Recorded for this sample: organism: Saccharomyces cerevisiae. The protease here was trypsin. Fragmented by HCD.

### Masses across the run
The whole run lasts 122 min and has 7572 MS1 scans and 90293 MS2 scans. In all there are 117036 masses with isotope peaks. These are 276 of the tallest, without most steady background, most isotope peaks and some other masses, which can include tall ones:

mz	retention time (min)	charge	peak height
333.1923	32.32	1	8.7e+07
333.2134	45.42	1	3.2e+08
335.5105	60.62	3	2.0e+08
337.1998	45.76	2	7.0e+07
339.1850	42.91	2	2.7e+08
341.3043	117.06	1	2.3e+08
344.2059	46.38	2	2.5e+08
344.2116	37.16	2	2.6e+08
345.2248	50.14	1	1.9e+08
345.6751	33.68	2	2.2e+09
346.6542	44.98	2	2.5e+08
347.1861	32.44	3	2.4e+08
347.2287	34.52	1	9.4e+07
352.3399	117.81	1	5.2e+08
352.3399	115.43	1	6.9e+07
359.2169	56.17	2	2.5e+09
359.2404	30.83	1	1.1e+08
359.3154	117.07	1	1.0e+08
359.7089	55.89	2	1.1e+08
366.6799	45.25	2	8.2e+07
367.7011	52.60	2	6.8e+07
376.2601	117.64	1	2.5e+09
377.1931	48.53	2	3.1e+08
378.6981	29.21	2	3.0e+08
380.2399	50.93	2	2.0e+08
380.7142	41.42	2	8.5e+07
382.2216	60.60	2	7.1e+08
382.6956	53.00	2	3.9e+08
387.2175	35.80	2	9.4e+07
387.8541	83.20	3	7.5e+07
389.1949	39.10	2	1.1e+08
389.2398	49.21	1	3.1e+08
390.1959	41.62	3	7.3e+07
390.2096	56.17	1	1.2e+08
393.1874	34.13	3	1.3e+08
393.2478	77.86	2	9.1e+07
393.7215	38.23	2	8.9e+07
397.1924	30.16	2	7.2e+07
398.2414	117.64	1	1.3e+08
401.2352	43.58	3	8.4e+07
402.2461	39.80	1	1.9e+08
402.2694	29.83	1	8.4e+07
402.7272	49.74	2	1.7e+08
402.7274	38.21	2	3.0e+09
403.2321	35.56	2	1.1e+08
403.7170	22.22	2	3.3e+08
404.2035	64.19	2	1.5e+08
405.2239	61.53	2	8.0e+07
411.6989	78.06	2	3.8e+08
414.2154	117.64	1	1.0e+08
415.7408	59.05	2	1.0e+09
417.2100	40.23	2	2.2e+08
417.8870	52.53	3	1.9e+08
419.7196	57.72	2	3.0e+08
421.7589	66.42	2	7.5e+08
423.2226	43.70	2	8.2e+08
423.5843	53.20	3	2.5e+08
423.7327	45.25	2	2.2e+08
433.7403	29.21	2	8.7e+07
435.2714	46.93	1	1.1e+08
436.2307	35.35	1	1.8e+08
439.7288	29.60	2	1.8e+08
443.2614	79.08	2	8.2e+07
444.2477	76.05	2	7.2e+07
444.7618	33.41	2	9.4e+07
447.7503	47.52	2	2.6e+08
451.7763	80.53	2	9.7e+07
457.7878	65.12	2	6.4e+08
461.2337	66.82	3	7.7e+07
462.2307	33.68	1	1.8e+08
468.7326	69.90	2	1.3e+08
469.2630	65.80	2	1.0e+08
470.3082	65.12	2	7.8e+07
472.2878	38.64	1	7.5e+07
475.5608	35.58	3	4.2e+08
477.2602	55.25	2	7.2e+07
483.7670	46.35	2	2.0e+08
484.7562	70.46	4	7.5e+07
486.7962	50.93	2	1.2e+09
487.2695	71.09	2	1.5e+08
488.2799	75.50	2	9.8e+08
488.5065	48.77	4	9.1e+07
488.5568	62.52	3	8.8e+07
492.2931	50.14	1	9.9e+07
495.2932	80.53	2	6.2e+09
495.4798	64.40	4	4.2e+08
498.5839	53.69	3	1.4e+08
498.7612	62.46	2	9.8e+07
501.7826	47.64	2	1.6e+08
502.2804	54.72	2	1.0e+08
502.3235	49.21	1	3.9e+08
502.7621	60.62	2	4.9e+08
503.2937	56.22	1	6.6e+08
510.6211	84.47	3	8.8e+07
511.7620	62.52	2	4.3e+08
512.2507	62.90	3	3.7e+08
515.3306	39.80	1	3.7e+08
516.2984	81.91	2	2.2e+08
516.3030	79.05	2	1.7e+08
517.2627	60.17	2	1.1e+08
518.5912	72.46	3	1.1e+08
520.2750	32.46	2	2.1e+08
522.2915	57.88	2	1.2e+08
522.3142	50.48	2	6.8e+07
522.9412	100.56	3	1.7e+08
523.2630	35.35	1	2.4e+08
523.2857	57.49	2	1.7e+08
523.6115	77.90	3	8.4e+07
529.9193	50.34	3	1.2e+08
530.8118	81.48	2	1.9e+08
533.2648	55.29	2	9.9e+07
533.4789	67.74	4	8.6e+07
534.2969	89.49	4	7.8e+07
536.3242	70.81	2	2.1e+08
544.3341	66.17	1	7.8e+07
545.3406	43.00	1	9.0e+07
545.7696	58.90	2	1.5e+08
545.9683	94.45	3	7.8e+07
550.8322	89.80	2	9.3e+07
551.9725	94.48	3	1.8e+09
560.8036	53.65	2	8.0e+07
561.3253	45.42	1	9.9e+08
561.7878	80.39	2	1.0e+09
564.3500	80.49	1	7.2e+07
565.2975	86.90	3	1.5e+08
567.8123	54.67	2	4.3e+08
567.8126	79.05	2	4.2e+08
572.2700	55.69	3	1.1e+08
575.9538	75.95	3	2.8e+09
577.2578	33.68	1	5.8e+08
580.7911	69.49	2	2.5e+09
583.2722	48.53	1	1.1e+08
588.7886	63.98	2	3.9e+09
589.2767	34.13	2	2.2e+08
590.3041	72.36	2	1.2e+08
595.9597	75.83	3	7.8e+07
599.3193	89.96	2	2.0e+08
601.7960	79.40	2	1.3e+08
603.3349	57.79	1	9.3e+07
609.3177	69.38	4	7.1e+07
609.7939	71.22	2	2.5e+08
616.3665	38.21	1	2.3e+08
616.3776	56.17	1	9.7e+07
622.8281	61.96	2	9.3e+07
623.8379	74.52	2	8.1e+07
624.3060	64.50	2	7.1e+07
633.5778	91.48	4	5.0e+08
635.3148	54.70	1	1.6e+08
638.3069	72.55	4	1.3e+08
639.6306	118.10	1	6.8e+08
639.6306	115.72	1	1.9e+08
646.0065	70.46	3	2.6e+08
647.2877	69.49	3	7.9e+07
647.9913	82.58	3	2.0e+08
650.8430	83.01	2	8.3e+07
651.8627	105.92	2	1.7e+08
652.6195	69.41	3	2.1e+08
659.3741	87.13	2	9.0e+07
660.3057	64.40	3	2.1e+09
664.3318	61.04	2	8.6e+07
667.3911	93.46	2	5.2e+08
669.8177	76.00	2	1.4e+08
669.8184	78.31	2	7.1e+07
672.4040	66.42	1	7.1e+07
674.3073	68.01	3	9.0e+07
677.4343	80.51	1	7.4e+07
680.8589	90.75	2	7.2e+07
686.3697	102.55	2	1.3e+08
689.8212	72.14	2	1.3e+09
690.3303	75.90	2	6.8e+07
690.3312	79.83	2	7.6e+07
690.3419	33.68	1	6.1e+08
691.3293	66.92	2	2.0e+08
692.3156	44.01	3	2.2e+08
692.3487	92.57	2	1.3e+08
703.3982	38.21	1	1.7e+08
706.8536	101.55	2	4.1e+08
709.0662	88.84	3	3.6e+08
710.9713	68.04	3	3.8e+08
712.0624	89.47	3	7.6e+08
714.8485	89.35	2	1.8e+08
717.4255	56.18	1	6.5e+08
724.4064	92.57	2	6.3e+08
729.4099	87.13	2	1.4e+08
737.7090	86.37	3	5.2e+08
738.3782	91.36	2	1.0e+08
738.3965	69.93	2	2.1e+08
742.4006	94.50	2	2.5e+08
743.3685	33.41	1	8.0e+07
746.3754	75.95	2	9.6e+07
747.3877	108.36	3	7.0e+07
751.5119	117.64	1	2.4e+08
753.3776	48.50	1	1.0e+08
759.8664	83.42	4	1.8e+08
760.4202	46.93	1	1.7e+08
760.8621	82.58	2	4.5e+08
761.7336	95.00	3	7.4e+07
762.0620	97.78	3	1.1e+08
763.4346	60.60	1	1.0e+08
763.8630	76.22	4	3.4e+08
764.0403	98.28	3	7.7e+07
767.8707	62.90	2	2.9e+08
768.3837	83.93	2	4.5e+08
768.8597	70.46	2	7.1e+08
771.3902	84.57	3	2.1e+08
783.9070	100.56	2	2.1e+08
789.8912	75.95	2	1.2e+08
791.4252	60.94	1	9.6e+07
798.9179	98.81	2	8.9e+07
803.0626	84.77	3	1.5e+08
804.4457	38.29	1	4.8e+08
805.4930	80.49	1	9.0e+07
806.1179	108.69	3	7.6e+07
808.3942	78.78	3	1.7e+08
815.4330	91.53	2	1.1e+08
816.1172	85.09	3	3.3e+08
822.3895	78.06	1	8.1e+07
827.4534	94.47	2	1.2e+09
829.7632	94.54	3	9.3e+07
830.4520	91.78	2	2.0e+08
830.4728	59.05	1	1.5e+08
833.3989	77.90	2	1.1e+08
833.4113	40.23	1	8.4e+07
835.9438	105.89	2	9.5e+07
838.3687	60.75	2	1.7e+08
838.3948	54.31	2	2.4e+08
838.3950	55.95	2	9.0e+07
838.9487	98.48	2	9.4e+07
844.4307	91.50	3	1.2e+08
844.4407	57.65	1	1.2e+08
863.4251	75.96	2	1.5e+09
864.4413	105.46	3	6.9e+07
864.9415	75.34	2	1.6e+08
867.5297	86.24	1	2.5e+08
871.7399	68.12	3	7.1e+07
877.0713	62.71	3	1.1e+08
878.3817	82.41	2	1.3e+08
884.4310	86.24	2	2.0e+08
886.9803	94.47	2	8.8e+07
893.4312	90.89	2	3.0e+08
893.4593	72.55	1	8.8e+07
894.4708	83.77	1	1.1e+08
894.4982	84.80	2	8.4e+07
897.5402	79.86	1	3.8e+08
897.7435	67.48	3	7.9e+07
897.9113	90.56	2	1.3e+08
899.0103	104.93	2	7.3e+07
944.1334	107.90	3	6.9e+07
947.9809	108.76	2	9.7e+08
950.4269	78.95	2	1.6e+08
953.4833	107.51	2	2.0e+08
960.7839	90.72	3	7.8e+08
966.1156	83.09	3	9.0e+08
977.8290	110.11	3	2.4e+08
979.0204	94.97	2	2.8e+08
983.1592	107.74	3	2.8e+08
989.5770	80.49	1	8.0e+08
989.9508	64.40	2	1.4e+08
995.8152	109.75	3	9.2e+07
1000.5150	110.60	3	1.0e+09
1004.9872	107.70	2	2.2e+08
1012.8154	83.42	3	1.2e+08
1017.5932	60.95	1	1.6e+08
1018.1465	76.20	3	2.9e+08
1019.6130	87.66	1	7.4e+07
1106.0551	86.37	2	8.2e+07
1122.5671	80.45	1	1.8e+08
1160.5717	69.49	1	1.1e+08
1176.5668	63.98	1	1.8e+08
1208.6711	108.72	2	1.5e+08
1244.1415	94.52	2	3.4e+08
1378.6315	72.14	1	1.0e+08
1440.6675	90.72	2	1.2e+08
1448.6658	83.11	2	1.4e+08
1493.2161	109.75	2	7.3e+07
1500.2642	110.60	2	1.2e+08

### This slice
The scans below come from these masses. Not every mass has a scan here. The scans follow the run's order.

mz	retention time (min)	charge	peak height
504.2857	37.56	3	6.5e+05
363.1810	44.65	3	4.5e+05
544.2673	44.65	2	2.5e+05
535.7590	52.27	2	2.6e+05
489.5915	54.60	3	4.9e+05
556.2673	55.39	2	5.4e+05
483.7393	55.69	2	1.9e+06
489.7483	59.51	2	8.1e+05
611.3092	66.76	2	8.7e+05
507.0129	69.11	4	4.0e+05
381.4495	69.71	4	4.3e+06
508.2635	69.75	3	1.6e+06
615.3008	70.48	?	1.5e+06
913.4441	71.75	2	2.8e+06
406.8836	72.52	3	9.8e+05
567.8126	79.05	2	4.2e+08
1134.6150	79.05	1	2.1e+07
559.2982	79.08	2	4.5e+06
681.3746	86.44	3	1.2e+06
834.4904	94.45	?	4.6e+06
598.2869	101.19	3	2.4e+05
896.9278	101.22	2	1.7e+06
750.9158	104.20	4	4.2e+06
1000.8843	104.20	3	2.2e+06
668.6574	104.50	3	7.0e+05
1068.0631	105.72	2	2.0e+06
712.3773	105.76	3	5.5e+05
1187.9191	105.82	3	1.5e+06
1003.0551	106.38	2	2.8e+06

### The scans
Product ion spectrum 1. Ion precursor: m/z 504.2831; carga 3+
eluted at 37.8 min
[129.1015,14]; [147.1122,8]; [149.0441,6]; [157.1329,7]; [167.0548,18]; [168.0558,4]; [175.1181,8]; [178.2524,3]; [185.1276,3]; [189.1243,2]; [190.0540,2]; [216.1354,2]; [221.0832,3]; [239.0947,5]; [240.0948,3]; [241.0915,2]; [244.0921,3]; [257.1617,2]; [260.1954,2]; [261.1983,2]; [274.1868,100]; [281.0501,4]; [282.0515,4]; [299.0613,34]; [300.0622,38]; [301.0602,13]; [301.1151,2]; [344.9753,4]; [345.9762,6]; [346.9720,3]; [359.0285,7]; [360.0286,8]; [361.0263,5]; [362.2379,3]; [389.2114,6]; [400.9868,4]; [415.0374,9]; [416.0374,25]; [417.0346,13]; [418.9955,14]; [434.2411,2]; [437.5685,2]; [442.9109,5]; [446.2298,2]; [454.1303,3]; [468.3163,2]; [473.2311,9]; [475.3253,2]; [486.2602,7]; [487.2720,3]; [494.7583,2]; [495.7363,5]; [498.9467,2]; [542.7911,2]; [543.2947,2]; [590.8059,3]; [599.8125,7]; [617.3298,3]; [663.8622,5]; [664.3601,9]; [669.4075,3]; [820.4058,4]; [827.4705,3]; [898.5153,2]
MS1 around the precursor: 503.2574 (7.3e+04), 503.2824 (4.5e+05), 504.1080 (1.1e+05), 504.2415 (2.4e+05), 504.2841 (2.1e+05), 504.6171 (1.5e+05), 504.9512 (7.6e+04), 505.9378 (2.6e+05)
Fragment assignments:
y1 +K: 147.1122
y3 +SK: 362.2379
y4 +I: 475.3253
y6 +GH: 669.4075
y8 +SA: 827.4705
y9 +A: 898.5153
y11(2+) +DA: 542.7911
y12(2+) +N: 599.8125
y13(2+) +K: 663.8622
y13(3+): 442.9109
b2 +AL: 185.1276
y1-H2O: 129.1015
y12-H2O(2+): 590.8059
a2: 157.1329
y11(2+) M+1: 543.2947
Candidate: ALKNDAASAGHISKK 90%

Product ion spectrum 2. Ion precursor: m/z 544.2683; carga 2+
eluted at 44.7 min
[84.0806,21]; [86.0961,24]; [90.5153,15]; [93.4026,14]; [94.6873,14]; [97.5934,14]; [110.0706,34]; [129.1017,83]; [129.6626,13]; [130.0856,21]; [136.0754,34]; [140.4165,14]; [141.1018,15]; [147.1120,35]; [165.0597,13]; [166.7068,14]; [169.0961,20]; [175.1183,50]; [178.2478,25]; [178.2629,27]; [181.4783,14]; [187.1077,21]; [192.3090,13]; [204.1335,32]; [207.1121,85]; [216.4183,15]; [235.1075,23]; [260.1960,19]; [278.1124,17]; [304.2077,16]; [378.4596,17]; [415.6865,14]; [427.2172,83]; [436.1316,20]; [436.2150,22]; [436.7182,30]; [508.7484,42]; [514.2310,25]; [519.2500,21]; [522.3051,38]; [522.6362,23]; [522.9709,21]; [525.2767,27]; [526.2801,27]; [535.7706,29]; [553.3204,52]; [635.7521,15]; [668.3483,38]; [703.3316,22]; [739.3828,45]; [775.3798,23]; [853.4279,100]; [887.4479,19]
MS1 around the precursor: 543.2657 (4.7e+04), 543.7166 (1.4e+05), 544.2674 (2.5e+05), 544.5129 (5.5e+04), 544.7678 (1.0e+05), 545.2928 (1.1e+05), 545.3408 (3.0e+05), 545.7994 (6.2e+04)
Fragment assignments:
y1 +R: 175.1183
y4 +HQL: 553.3204
y5 +D: 668.3483
y6 +A: 739.3828
y7 +N: 853.4279
y7(2+): 427.2172
y8(2+) +Y: 508.7484
b2 +AY: 235.1075
a2: 207.1121
internal YN: 278.1124
immonium L/I: 86.0961
immonium H: 110.0706
immonium Y: 136.0754
Candidate: AYNADHQLR 99%

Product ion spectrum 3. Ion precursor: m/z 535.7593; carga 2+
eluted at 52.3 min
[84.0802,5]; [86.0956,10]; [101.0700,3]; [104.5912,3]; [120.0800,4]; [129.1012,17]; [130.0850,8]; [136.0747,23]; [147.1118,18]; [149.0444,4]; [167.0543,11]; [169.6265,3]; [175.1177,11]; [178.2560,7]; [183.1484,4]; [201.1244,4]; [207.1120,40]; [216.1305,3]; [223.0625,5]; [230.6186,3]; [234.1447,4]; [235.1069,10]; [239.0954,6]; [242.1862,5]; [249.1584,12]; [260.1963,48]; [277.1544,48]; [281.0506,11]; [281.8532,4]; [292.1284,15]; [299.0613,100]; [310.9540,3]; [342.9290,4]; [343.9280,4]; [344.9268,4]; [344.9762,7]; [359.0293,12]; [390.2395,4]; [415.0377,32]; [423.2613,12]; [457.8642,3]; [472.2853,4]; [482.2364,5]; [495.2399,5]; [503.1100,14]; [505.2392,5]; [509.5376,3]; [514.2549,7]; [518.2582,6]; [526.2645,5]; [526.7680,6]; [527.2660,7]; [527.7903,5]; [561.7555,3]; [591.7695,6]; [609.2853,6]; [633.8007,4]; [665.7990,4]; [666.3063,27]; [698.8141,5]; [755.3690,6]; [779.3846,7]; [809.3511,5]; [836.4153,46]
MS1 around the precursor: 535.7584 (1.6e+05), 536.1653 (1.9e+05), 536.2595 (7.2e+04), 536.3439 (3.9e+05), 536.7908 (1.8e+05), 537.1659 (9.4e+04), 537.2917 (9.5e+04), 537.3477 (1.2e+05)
Fragment assignments:
y1 +K: 147.1118
y2 +S: 234.1447
y5 +SSS: 495.2399
y6 +N: 609.2853
y7 +G: 666.3063
y8 +L: 779.3846
y9 +G: 836.4153
b2 +AY: 235.1069
b3 +G: 292.1284
y1-H2O: 129.1012
y1-NH3: 130.0850
y2-H2O: 216.1305
a2: 207.1120
immonium K-NH3: 84.0802
immonium L/I: 86.0956
immonium Y: 136.0747
Candidate: AYGLGNSSSSK 99%

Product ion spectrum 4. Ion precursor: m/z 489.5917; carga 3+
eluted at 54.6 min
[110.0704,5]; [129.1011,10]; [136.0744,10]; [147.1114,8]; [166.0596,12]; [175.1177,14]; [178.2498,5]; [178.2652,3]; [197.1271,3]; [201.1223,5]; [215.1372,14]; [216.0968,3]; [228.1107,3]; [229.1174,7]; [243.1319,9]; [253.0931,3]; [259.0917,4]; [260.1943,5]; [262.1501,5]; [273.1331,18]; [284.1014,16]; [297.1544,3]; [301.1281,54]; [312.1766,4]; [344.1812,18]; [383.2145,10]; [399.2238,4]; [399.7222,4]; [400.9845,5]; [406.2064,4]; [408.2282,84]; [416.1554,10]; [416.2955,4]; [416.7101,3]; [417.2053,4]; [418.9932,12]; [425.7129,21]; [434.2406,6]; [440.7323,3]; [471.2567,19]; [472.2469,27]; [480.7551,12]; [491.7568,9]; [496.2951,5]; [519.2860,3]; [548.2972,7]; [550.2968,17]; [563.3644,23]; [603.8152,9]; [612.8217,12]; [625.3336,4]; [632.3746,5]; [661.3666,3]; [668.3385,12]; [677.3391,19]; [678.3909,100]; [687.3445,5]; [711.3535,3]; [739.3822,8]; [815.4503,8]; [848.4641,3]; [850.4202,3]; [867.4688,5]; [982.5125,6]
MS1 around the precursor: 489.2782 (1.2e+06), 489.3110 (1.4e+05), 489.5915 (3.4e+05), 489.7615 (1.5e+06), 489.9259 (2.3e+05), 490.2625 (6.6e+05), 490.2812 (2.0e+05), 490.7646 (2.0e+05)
Fragment assignments:
y1 +R: 175.1177
y2 +H: 312.1766
y3 +A: 383.2145
y4 +I: 496.2951
y5 +E: 625.3336
y6 +N: 739.3822
y7 +K: 867.4688
y7(2+): 434.2406
y8 +D: 982.5125
y8(2+): 491.7568
y9(2+) +I: 548.2972
y10(2+) +E: 612.8217
y11(2+) +E: 677.3391
b2 +IE: 243.1319
y10-H2O(2+): 603.8152
y11-H2O(2+): 668.3385
b6-NH3: 711.3535
a2: 215.1372
a3: 344.1812
internal IDKN: 471.2567
immonium H: 110.0704
Candidate: IEEIDKNEIAHR 99%

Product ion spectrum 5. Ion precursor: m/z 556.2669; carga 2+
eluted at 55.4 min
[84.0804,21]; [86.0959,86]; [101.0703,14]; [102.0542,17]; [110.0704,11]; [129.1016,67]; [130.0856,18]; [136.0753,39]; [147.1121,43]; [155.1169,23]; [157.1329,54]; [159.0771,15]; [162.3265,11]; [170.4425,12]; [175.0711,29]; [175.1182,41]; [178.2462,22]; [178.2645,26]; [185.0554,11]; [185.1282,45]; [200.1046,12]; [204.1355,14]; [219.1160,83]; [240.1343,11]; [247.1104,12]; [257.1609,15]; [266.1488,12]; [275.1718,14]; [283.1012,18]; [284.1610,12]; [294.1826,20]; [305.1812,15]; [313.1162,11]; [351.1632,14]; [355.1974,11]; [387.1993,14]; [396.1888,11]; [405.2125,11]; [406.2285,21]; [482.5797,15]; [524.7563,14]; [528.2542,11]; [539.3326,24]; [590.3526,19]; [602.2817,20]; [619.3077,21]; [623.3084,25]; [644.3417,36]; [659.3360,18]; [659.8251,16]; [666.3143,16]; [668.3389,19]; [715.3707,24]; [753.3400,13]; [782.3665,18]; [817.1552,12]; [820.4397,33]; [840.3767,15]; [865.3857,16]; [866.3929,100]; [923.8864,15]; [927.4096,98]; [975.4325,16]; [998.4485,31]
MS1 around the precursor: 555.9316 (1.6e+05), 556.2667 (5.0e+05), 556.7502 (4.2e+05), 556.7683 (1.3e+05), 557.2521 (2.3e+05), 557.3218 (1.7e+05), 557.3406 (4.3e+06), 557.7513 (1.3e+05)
Fragment assignments:
y1 +K: 147.1121
y2 +Q: 275.1718
y5 +FED: 666.3143
y6 +S: 753.3400
y7 +S: 840.3767
y8 +S: 927.4096
y9 +A: 998.4485
b2 +LA: 185.1282
y1-H2O: 129.1016
y1-NH3: 130.0856
y2-H2O: 257.1609
a2: 157.1329
immonium K-NH3: 84.0804
immonium L/I: 86.0959
immonium Q: 101.0703
immonium E: 102.0542
Candidate: LASSSFEDQK 99%

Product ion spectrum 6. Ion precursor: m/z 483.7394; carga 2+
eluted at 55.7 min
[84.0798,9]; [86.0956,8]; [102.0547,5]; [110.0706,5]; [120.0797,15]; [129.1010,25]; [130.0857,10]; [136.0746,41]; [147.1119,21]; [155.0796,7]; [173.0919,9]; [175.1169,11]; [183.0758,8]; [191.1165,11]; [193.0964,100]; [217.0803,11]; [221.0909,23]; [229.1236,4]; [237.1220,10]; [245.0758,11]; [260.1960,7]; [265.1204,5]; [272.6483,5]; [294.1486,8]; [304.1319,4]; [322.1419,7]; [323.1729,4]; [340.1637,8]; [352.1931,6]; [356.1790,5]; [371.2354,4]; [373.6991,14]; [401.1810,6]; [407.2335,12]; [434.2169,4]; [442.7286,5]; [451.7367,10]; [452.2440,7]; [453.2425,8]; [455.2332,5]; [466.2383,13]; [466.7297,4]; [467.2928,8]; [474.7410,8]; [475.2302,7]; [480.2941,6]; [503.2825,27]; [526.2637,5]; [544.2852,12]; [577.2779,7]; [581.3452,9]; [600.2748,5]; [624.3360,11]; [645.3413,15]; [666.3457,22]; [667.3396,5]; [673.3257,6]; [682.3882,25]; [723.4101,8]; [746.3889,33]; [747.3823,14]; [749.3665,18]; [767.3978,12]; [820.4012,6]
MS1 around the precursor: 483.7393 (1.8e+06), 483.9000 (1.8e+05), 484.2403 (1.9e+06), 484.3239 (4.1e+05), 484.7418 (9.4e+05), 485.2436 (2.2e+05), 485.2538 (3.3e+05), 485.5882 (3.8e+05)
Fragment assignments:
y1 +K: 147.1119
y2 +M(ox): 294.1486
y3 +L: 407.2335
y4 +H: 544.2852
y4(2+): 272.6483
y5 +T: 645.3413
y5(2+): 323.1729
y6 +T: 746.3889
y6(2+): 373.6991
y7(2+) +Y: 455.2332
b2 +GY: 221.0909
b3 +T: 322.1419
b6 +THL: 673.3257
y1-H2O: 129.1010
y1-NH3: 130.0857
y4-CH4SO: 480.2941
y5-CH4SO: 581.3452
y6-CH4SO: 682.3882
b3-H2O: 304.1319
a2: 193.0964
parent-H2O(2+): 474.7410
parent-NH3(2+): 475.2302
internal YT-CO: 237.1220
internal YT: 265.1204
internal TTH: 340.1637
immonium K-NH3: 84.0798
immonium L/I: 86.0956
immonium H: 110.0706
immonium Y: 136.0746
Candidate: GYTTHLM(ox)K 99%

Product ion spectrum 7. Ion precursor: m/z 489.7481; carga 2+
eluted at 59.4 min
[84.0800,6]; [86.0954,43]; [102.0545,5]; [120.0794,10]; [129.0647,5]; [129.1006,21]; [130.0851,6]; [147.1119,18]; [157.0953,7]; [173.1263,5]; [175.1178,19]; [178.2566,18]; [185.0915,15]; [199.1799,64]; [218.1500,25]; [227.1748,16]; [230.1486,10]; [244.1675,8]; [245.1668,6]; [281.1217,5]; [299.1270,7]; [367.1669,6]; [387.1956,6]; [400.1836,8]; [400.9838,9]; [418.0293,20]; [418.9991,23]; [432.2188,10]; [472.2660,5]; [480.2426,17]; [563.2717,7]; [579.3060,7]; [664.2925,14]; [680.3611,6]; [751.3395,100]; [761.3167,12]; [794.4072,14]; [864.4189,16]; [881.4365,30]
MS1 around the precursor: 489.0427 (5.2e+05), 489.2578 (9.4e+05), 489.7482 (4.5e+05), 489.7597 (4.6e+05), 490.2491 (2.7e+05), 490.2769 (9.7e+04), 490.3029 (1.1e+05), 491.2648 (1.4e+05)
Fragment assignments:
y1 +K: 147.1119
y2 +A: 218.1500
y4 +FD: 480.2426
y5 +V: 579.3060
y6 +T: 680.3611
y7 +N: 794.4072
y8 +S: 881.4365
b2 +PS: 185.0915
b4 +NT: 400.1836
y1-H2O: 129.1006
y1-NH3: 130.0851
y8-NH3: 864.4189
y8-H2O(2+): 432.2188
b3-H2O: 281.1217
a2: 157.0953
immonium K-NH3: 84.0800
immonium F: 120.0794
Candidate: PSNTVFDAK 99%

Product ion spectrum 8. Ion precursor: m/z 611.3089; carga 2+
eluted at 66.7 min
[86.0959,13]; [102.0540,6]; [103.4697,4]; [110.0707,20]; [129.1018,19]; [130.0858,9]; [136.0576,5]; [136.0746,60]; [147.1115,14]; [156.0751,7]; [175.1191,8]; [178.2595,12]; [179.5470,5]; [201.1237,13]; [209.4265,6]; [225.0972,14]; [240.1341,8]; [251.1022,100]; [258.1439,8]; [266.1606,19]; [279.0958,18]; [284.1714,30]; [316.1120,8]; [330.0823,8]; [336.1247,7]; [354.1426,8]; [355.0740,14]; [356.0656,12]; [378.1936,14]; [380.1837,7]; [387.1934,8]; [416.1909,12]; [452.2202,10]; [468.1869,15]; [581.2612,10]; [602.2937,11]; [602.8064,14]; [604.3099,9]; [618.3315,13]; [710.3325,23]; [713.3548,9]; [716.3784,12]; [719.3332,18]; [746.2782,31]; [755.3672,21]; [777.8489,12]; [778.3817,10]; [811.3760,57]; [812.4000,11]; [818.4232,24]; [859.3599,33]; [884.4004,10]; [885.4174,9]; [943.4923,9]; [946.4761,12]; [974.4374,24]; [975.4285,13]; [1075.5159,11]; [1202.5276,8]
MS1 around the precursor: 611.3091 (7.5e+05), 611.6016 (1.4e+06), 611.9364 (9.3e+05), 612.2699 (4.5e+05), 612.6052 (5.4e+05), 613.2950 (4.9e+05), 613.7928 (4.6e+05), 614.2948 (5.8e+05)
Fragment assignments:
y1 +K: 147.1115
y6: 755.3672
y6(2+): 378.1936
y7 +E: 884.4004
b5: 604.3099
b6 +D: 719.3332
b8 +VQ: 946.4761
b9 +E: 1075.5159
y1-H2O: 129.1018
y1-NH3: 130.0858
y2-H2O: 258.1439
y3-NH3: 387.1934
parent-H2O(2+): 602.2937
parent-NH3(2+): 602.8064
immonium L/I: 86.0959
immonium E: 102.0540
immonium H: 110.0707
Candidate: (pyro)-QLIEHDVQEK 99%

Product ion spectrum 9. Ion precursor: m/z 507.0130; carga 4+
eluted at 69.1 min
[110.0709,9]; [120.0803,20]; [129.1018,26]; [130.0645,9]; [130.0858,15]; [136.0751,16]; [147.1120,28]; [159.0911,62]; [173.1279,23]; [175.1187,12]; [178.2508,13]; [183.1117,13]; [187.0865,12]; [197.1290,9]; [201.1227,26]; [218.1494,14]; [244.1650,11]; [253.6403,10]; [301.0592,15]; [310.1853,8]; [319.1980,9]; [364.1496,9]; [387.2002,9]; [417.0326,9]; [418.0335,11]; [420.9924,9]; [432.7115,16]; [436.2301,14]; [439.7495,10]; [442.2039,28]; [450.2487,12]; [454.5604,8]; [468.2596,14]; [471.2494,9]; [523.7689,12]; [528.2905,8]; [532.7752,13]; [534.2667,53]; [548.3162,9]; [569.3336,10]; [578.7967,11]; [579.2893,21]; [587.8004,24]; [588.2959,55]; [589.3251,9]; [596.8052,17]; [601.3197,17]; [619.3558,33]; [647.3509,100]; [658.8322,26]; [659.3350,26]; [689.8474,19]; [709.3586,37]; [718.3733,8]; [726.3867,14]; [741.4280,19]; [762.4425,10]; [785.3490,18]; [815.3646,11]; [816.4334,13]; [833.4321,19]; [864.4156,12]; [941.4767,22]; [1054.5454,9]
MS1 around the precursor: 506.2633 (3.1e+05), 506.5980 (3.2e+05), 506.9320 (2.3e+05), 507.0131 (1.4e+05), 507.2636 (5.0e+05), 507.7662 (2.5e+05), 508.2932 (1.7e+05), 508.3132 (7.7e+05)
Fragment assignments:
y1 +K: 147.1120
y2 +A: 218.1494
y3 +T: 319.1980
y5 +HL: 569.3336
y7 +TA: 741.4280
y8(2+) +H: 439.7495
y9(2+) +G: 468.2596
y10(2+) +E: 532.7752
y11(2+) +Q: 596.8052
y12(2+) +W: 689.8474
b3 +TRE: 387.2002
b4 +F: 534.2667
b5 +L: 647.3509
b6 +W: 833.4321
y1-H2O: 129.1018
y1-NH3: 130.0858
y2-NH3: 201.1227
y10-H2O(2+): 523.7689
y11-H2O(2+): 587.8004
y11-NH3(2+): 588.2959
a5: 619.3558
immonium H: 110.0709
immonium F: 120.0803
immonium W: 159.0911
Candidate: TREFLWQEGHTAHLTAK 99%

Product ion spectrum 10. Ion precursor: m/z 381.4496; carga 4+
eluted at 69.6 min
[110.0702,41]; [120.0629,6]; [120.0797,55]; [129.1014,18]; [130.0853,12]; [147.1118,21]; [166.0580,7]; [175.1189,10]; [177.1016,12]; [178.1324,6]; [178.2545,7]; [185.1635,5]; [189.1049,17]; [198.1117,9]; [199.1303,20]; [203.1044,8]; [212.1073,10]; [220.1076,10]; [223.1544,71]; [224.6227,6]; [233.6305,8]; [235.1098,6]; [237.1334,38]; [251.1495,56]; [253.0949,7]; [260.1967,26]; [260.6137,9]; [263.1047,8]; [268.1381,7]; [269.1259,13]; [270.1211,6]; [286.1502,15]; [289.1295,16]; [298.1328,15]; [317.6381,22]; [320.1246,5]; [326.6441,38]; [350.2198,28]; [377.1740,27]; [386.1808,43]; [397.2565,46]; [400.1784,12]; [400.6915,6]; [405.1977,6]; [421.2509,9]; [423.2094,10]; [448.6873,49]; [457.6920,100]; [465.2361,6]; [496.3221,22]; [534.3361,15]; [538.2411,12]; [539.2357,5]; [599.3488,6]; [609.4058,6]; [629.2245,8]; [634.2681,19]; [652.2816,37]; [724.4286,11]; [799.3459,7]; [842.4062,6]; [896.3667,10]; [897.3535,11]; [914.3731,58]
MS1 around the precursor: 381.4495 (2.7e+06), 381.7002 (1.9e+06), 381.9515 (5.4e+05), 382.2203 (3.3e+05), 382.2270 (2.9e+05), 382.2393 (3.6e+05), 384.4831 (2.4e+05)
Fragment assignments:
y1 +K: 147.1118
y2 +I: 260.1967
y3 +H: 397.2565
y3(2+): 199.1303
y4 +V: 496.3221
y5 +L: 609.4058
y6 +D: 724.4286
b2 +ER: 286.1502
b3 +H: 423.2094
b3(2+): 212.1073
b4 +D: 538.2411
b5(2+) +G: 298.1328
b6 +G: 652.2816
b6(2+): 326.6441
b7 +F: 799.3459
b7(2+): 400.1784
b8 +D: 914.3731
b8(2+): 457.6920
y1-H2O: 129.1014
y1-NH3: 130.0853
b2-H2O: 268.1381
b2-NH3: 269.1259
b3-H2O: 405.1977
b3-H2O(2+): 203.1044
b4-H2O(2+): 260.6137
b5-H2O(2+): 289.1295
b6-H2O: 634.2681
b6-H2O(2+): 317.6381
b8-H2O: 896.3667
b8-NH3: 897.3535
b8-H2O(2+): 448.6873
internal HI-CO: 223.1544
internal VH: 237.1334
internal HI: 251.1495
internal HD: 253.0949
internal FD: 263.1047
internal GFD: 320.1246
internal LVH: 350.2198
immonium H: 110.0702
immonium F: 120.0797
Candidate: ERHDGGFDLVHIK 99%

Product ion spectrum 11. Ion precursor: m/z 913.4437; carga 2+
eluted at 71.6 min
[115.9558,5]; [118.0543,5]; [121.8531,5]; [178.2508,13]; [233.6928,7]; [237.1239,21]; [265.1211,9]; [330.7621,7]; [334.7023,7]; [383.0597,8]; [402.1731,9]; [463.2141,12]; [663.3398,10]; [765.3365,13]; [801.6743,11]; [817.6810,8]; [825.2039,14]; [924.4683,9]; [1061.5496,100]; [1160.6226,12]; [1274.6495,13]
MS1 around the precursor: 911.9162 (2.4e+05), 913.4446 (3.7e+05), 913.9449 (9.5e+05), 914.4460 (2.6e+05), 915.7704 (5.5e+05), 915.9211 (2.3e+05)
Fragment assignments:
y4: 463.2141
y6 +TV: 663.3398
y10: 1061.5496
y11 +V: 1160.6226
y12 +N: 1274.6495
b2 +TY: 265.1211
b7: 765.3365
a2: 237.1239
Candidate: TYSAENVPLTSTVSNDK 90%

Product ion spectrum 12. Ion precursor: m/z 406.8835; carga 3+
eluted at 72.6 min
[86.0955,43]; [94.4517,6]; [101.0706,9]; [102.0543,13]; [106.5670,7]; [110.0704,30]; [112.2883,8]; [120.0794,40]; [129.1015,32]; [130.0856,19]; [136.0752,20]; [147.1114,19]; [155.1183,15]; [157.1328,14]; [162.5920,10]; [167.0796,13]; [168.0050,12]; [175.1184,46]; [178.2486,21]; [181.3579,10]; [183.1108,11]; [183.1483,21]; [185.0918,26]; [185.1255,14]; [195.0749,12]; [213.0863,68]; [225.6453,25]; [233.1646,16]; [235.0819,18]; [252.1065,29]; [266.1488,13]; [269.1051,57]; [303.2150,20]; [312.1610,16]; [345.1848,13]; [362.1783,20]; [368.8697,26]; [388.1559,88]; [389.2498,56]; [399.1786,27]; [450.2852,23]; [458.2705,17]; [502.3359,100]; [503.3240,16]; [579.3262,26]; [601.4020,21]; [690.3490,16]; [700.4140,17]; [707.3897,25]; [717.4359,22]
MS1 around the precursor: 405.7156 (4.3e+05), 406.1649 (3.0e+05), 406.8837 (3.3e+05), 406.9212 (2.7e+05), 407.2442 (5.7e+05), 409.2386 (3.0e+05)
Fragment assignments:
y1 +R: 175.1184
y2 +K: 303.2150
y3 +F: 450.2852
y3(2+): 225.6453
y4 +E: 579.3262
y5 +Q: 707.3897
y8(3+) +HFI: 368.8697
b2 +NH: 252.1065
b3 +F: 399.1786
y5-NH3: 690.3490
y5-H2O(2+): 345.1848
b2-NH3: 235.0819
immonium L/I: 86.0955
immonium Q: 101.0706
immonium E: 102.0543
immonium H: 110.0704
immonium F: 120.0794
Candidate: NHFIQEFKR 99%

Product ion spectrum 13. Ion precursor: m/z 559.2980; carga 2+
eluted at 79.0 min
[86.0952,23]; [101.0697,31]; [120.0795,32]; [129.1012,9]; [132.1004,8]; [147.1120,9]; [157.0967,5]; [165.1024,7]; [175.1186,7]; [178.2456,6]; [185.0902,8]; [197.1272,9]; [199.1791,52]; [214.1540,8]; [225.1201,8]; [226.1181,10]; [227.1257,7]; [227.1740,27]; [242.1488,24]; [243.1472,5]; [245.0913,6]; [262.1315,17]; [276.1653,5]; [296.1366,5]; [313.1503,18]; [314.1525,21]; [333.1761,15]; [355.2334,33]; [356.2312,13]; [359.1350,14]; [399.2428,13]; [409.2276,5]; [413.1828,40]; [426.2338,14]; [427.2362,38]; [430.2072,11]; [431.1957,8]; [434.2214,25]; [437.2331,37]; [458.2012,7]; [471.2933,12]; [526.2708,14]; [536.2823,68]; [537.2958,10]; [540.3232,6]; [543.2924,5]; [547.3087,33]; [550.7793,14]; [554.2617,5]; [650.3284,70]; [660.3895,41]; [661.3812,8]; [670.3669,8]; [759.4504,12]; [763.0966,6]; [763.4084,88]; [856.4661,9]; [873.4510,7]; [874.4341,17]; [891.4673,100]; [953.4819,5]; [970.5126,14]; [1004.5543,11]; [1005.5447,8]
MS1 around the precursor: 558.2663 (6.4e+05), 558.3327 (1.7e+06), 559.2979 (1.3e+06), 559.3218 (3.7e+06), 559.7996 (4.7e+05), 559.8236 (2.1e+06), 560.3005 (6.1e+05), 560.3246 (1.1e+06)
Fragment assignments:
y1 +K: 147.1120
y3 +AD: 333.1761
y4 +T: 434.2214
y5 +L: 547.3087
y6 +L: 660.3895
y7 +V: 759.4504
y9 +NN(-nh3): 970.5126
b3 +FNN(-nh3): 359.1350
b4 +V: 458.2012
b8: 856.4661
y1-H2O: 129.1012
b2-NH3: 245.0913
b5-NH3: 554.2617
b9-H2O: 953.4819
a4: 430.2072
parent-NH3(2+): 550.7793
immonium L/I: 86.0952
immonium F: 120.0795
Candidate: FNN(-nh3)VLLTADK 60%; alternatively FN(-nh3)NVLLTADK 15%; alternatively another sequence or form 25%
The fragments leave the site open.

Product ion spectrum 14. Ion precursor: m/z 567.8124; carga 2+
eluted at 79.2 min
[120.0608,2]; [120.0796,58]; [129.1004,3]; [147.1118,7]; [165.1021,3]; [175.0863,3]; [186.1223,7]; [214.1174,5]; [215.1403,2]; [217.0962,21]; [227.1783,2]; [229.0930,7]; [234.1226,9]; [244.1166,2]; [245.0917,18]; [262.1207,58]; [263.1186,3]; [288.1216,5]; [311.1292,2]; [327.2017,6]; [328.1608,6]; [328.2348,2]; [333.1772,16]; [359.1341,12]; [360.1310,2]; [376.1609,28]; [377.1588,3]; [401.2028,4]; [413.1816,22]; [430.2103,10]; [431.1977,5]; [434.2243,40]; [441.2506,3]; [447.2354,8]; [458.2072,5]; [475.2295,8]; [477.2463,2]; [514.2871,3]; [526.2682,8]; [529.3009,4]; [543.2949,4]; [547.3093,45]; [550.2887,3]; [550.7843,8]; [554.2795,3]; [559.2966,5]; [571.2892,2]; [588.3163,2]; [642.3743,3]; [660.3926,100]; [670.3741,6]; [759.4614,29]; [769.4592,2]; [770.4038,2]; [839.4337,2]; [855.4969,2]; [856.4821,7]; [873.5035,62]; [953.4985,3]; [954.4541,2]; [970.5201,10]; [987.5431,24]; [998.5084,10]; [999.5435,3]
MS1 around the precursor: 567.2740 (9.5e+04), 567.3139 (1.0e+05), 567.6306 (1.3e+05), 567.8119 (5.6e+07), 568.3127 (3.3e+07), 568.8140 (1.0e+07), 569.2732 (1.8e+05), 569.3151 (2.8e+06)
Fragment assignments:
y1 +K: 147.1118
y3 +AD: 333.1772
y4 +T: 434.2243
y5 +L: 547.3093
y6 +L: 660.3926
y7 +V: 759.4614
y8 +N: 873.5035
y9 +N: 987.5431
b2 +FN: 262.1207
b3 +N: 376.1609
b4 +V: 475.2295
b5 +L: 588.3163
y1-H2O: 129.1004
y5-H2O: 529.3009
y8-H2O: 855.4969
y8-NH3: 856.4821
y9-NH3: 970.5201
b2-NH3: 245.0917
b3-NH3: 359.1341
b4-NH3: 458.2072
b5-NH3: 571.2892
a2: 234.1226
a4: 447.2354
parent-NH3(2+): 559.2966
internal NV-CO: 186.1223
internal NV: 214.1174
internal LT: 215.1403
internal NN: 229.0930
internal TAD: 288.1216
internal NVL: 327.2017
internal NNV: 328.1608
internal LTAD: 401.2028
immonium F: 120.0796
Candidate: FNNVLLTADK 99%

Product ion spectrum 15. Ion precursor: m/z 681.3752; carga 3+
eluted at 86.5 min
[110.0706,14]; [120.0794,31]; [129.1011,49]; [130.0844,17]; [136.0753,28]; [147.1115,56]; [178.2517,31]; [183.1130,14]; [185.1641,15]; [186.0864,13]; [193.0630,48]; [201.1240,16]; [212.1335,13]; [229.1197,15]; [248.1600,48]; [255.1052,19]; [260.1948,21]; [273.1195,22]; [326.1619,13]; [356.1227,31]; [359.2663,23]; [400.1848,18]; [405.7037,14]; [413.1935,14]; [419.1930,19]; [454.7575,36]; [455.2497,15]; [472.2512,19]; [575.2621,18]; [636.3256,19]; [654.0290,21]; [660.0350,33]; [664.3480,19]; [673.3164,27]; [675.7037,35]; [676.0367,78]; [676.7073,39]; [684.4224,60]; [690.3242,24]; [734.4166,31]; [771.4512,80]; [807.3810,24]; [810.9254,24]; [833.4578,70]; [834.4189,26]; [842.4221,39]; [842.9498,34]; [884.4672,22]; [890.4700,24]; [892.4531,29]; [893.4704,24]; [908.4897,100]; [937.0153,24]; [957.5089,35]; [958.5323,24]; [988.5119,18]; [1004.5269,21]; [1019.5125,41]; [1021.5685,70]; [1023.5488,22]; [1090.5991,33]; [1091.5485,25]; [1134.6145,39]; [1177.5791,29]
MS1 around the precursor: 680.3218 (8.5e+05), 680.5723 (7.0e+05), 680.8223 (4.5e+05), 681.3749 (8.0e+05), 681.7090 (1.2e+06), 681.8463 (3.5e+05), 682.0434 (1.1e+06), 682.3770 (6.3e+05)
Fragment assignments:
y1 +K: 147.1115
y2 +L: 260.1948
y3 +V: 359.2663
y6 +PID: 684.4224
y7 +S: 771.4512
y8(2+) +H: 454.7575
y15(2+): 833.4578
y17(2+) +M(ox)T: 957.5089
b6: 690.3242
b7(2+) +F: 419.1930
b10 +AII: 1134.6145
b11(2+) +H: 636.3256
b15(2+): 842.4221
y1-H2O: 129.1011
y1-NH3: 130.0844
parent-CH4SO(3+): 660.0350
parent-NH3(3+): 675.7037
immonium H: 110.0706
immonium F: 120.0794
parent-NH3(3+) M+1: 676.0367
Candidate: KM(ox)TAQNFAIIHSPIDVLK 99%

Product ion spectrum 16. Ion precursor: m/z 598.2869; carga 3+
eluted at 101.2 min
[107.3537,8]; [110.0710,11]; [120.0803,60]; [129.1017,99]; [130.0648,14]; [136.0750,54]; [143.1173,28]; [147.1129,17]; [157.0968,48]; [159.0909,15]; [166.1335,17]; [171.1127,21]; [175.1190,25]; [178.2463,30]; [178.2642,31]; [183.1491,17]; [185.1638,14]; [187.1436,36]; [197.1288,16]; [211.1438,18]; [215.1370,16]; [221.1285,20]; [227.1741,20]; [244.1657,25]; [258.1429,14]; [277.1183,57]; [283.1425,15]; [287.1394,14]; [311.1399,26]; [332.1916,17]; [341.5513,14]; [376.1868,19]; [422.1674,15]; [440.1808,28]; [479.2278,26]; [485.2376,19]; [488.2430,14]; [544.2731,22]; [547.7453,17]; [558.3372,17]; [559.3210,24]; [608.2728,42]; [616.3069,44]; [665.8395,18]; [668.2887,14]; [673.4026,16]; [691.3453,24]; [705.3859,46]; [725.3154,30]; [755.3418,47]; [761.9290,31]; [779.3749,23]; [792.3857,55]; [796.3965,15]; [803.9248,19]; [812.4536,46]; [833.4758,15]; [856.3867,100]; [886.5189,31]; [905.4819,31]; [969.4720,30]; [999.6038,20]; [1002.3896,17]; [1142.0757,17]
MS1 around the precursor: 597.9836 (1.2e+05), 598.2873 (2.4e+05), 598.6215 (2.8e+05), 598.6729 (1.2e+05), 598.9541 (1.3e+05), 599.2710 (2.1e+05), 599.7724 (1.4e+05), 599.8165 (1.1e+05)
Fragment assignments:
y1 +K: 147.1129
y3 +GQ: 332.1916
y4 +M(ox): 479.2278
y5 +E: 608.2728
y6 +F: 755.3418
y7 +T: 856.3867
y8 +I: 969.4720
y8(2+): 485.2376
b2 +GV: 157.0968
b6: 725.3154
y5-CH4SO: 544.2731
y6-CH4SO: 691.3453
y7-CH4SO: 792.3857
a2: 129.1017
a3: 258.1429
internal FEV: 376.1868
internal EYF: 440.1808
immonium F: 120.0803
immonium Y: 136.0750
Candidate: GVEYFEVITFEM(ox)GQK 99%

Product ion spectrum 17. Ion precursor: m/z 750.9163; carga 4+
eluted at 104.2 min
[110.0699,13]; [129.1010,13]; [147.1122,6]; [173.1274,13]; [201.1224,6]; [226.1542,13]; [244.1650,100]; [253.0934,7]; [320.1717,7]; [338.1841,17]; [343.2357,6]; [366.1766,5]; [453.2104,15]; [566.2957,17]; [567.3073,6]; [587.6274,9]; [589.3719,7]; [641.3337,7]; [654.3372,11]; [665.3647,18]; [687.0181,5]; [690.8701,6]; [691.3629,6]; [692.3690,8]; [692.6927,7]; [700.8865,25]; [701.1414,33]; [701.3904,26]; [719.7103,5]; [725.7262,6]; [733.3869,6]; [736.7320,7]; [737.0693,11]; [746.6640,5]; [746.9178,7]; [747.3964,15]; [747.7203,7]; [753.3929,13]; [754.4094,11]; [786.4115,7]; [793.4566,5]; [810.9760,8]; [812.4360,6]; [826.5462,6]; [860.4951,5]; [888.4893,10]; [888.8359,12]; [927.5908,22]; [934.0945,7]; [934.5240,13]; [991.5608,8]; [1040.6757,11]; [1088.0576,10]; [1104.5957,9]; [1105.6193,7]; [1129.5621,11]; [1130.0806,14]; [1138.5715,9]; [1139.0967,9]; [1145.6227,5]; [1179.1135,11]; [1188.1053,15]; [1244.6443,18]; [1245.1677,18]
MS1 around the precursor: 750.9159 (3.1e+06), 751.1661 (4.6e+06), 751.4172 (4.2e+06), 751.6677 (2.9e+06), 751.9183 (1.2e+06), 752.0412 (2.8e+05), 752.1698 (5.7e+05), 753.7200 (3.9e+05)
Fragment assignments:
y1 +K: 147.1122
y2 +P: 244.1650
y3 +V: 343.2357
y8: 826.5462
y9 +T: 927.5908
y10 +L: 1040.6757
y11(2+) +H: 589.3719
y15(2+): 810.9760
y16(2+) +V: 860.4951
y18(2+) +DF: 991.5608
y20(2+) +PE: 1104.5957
y20(3+): 736.7320
y24(3+): 888.4893
y25(4+) +H: 700.8865
b2 +SL: 201.1224
b3 +H: 338.1841
b4 +D: 453.2104
b5 +I: 566.2957
b6 +V: 665.3647
b7 +K: 793.4566
b11(2+): 641.3337
b12(2+) +V: 690.8701
b13(2+) +L: 747.3964
b17(3+): 654.3372
b19(2+) +LT: 1088.0576
b20(2+) +T: 1138.5715
b21(2+) +V: 1188.1053
b22(2+) +L: 1244.6443
y1-H2O: 129.1010
y2-H2O: 226.1542
b3-H2O: 320.1717
b20-H2O(2+): 1129.5621
b20-NH3(2+): 1130.0806
b21-H2O(2+): 1179.1135
a2: 173.1274
parent-NH3(4+): 746.6640
internal HD: 253.0934
internal LHD: 366.1766
immonium H: 110.0699
y25(4+) M+1: 701.1414
y25(4+) M+2: 701.3904
y20(3+) M+1: 737.0693
parent-NH3(4+) M+1: 746.9178
Candidate: SLHDIVKPEDFVLNSEHLTTVLVAVPK 99%

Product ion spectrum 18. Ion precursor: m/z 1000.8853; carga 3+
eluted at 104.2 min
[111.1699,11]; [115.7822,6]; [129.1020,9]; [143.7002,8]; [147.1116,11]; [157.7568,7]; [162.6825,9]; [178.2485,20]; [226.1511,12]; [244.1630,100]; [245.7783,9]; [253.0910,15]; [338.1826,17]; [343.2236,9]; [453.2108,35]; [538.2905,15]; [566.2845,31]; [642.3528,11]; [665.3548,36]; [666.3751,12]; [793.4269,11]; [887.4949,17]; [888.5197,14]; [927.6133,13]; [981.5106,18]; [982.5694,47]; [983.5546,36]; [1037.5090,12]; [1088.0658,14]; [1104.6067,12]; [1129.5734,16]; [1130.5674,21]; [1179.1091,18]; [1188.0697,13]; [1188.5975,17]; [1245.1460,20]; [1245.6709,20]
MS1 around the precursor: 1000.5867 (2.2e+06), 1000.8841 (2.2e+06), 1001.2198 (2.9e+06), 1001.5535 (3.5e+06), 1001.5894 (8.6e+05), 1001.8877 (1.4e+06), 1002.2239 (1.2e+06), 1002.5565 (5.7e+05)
Same neutral mass as scan 17, at another charge and at about the same time. Recurring here: that scan's b3, b4, b5, b6, b19(2+), y1, y2 and y20(2+).
Fragment assignments:
y1 +K: 147.1116
y2 +P: 244.1630
y20(2+): 1104.6067
b3 +SLH: 338.1826
b4 +D: 453.2108
b5 +I: 566.2845
b6 +V: 665.3548
b19(2+): 1088.0658
y1-H2O: 129.1020
b20-H2O(2+): 1129.5734
b21-H2O(2+): 1179.1091
internal HD: 253.0910
Candidate: SLHDIVKPEDFVLNSEHLTTVLVAVPK 90%

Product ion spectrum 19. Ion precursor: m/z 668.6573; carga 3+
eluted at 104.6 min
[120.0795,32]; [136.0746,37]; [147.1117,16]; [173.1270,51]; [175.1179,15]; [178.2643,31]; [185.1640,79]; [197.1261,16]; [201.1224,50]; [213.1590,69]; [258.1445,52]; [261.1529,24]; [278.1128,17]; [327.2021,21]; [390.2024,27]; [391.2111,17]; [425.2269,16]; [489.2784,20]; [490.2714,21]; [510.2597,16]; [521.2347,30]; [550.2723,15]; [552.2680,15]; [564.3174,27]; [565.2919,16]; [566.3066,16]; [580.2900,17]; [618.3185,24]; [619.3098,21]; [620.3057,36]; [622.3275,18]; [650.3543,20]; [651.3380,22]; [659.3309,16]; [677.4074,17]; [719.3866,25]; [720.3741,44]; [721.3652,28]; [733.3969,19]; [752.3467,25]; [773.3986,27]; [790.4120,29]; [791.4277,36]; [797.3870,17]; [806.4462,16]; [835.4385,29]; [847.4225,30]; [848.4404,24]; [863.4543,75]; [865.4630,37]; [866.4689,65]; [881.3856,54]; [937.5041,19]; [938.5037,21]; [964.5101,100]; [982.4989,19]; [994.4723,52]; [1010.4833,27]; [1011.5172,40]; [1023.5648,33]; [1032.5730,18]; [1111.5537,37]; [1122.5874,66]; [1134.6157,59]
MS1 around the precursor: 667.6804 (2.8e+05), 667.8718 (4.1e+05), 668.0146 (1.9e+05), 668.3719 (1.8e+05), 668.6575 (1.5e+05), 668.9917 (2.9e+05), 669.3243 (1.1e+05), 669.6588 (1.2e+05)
Fragment assignments:
y1 +K: 147.1117
y2 +N: 261.1529
y3 +E: 390.2024
y4 +M: 521.2347
y5 +V: 620.3057
y6 +I: 733.3969
y7 +N: 847.4225
y8 +Y: 1010.4833
b5: 550.2723
b7 +SD: 752.3467
b8 +E: 881.3856
b9 +I: 994.4723
b6-H2O: 619.3098
internal NIV: 327.2021
immonium Y: 136.0746
Candidate: HAPMISDEIYNIVMENK 99%

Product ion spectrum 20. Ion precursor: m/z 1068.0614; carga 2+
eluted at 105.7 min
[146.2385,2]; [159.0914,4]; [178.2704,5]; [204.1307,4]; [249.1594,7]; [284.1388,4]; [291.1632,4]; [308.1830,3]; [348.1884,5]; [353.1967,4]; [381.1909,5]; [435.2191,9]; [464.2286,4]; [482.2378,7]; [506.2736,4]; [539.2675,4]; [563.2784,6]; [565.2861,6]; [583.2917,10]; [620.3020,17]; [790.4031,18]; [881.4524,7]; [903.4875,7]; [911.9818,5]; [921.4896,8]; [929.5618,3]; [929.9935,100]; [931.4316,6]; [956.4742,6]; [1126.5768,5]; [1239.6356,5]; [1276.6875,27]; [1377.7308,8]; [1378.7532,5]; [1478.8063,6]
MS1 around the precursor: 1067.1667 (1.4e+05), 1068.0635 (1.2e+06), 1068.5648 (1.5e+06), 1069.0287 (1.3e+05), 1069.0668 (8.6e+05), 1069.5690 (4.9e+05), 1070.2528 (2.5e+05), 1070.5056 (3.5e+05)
Fragment assignments:
y2 +GK: 204.1307
y3 +S: 291.1632
y4 +G: 348.1884
y5 +S: 435.2191
y7 +GA: 563.2784
y8 +G: 620.3020
y10 +GI: 790.4031
y11 +I: 903.4875
y14 +PYI: 1276.6875
y15 +T: 1377.7308
y16 +T: 1478.8063
y18(2+) +PW: 881.4524
y19(2+) +P: 929.9935
b8: 956.4742
y19-NH3(2+): 921.4896
a2: 249.1594
internal PW: 284.1388
internal PPW: 381.1909
internal PPWT: 482.2378
immonium W: 159.0914
Candidate: YIPPWTTPYIIGIGGASGSGK 99%

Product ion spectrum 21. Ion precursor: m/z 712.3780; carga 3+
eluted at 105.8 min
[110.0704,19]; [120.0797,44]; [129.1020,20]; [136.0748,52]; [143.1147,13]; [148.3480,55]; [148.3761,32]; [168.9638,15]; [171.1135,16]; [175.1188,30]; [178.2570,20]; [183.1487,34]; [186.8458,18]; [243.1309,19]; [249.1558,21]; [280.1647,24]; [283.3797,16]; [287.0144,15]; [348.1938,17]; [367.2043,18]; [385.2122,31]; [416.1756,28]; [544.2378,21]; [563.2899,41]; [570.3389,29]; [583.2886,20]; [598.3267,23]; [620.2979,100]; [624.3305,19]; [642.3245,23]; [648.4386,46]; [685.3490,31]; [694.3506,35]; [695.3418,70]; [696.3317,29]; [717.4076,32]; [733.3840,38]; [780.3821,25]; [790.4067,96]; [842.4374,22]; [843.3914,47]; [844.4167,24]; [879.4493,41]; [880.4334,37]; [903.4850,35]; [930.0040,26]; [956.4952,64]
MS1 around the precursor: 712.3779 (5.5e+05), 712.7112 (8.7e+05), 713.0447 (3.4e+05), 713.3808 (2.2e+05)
The same neutral mass as scan 20, in a different charge state and at about the same time. Recurring here: that scan's b8, y4, y8, y10, y11 and y19(2+).
Fragment assignments:
y4: 348.1938
y8: 620.2979
y9 +I: 733.3840
y10 +G: 790.4067
y11 +I: 903.4850
y19(2+): 930.0040
b8: 956.4952
y1-H2O: 129.1020
a2: 249.1558
internal PPWTT: 583.2886
immonium Y: 136.0748
Candidate: YIPPWTTPYIIGIGGASGSGK 90%

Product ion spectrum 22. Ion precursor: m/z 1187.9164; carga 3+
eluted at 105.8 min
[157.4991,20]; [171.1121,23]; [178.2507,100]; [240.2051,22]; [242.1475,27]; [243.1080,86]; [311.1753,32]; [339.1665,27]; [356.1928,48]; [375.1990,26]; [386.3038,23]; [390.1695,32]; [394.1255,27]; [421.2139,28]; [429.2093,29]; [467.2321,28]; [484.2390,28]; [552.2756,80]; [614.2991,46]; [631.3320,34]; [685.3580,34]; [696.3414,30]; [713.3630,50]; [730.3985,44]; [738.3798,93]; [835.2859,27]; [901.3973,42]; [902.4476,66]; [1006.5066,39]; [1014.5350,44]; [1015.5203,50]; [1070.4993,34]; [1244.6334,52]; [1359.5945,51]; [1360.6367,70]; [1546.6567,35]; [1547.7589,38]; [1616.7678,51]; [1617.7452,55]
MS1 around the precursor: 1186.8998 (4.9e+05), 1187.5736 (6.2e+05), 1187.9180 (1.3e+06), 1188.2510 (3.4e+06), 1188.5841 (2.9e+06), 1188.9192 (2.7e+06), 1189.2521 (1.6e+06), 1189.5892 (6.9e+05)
Fragment assignments:
y4: 552.2756
y6 +SV: 738.3798
y8 +LY: 1014.5350
y10 +TE: 1244.6334
y13 +AWD: 1616.7678
b2 +LG: 171.1121
b3 +A: 242.1475
b4 +N: 356.1928
b6 +QF: 631.3320
b7 +V: 730.3985
y3-NH3: 421.2139
b4-NH3: 339.1665
b5-NH3: 467.2321
b6-NH3: 614.2991
b7-NH3: 713.3630
internal NQ: 243.1080
internal YDD: 394.1255
internal SVNQ: 429.2093
Candidate: LGANQFVIYDDKPLGWQAWDTELYSVNQYK 90%

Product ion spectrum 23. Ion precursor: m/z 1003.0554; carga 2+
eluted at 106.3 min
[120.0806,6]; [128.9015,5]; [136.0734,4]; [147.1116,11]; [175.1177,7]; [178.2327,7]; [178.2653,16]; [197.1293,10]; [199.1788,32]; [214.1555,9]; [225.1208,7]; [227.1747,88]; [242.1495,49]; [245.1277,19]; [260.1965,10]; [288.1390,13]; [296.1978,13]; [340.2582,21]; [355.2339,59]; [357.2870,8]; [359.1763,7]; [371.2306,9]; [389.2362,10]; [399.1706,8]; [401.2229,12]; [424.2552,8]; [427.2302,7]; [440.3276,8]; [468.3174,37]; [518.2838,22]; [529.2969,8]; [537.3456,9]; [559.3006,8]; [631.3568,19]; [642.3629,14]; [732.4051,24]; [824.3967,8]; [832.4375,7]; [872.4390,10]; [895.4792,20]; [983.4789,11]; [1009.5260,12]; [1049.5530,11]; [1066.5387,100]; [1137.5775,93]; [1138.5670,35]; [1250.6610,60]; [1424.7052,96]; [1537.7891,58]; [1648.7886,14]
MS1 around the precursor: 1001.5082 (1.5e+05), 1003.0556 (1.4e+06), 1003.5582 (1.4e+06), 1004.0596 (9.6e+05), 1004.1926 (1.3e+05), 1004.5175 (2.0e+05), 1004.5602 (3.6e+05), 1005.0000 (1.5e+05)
Fragment assignments:
y1 +K: 147.1116
y2 +I: 260.1965
y3 +E: 389.2362
y4 +E: 518.2838
y6 +TL: 732.4051
y7 +Y: 895.4792
y8 +N: 1009.5260
y9 +G: 1066.5387
y10 +A: 1137.5775
y11 +L: 1250.6610
y12 +C[+71.0371]: 1424.7052
y13 +L: 1537.7891
b2 +IL: 227.1747
b3 +L: 340.2582
b4 +Q: 468.3174
y3-H2O: 371.2306
a2: 199.1788
internal LQ-CO: 214.1555
internal LQ: 242.1495
internal LC[+71.0371]: 288.1390
internal LLQ: 355.2339
internal C[+71.0371]LA: 359.1763
internal LC[+71.0371]L: 401.2229
immonium Y: 136.0734
Candidate: ILLQLC[+71.0371]LAGNYTLEEIK 90%

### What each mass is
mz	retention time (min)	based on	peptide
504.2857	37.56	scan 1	ALKNDAASAGHISKK
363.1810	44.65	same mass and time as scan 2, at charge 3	AYNADHQLR
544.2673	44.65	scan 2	AYNADHQLR
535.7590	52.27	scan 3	AYGLGNSSSSK
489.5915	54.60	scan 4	IEEIDKNEIAHR
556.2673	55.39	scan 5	LASSSFEDQK
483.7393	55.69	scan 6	GYTTHLM(ox)K
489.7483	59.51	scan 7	PSNTVFDAK
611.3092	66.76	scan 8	(pyro)-QLIEHDVQEK
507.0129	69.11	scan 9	TREFLWQEGHTAHLTAK
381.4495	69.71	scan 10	ERHDGGFDLVHIK
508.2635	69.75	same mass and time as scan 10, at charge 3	ERHDGGFDLVHIK
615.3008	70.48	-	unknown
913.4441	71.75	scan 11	TYSAENVPLTSTVSNDK
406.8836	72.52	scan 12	NHFIQEFKR
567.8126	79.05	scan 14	FNNVLLTADK
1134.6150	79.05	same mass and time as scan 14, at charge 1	FNNVLLTADK
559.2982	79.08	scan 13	FNN(-nh3)VLLTADK (uncertain)
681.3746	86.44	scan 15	KM(ox)TAQNFAIIHSPIDVLK
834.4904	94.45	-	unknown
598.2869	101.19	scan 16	GVEYFEVITFEM(ox)GQK
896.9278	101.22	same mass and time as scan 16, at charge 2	GVEYFEVITFEM(ox)GQK
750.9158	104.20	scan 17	SLHDIVKPEDFVLNSEHLTTVLVAVPK
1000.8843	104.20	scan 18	SLHDIVKPEDFVLNSEHLTTVLVAVPK
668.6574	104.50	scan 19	HAPMISDEIYNIVMENK
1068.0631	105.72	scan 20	YIPPWTTPYIIGIGGASGSGK
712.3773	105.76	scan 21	YIPPWTTPYIIGIGGASGSGK
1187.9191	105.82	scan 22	LGANQFVIYDDKPLGWQAWDTELYSVNQYK
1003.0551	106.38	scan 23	ILLQLC[+71.0371]LAGNYTLEEIK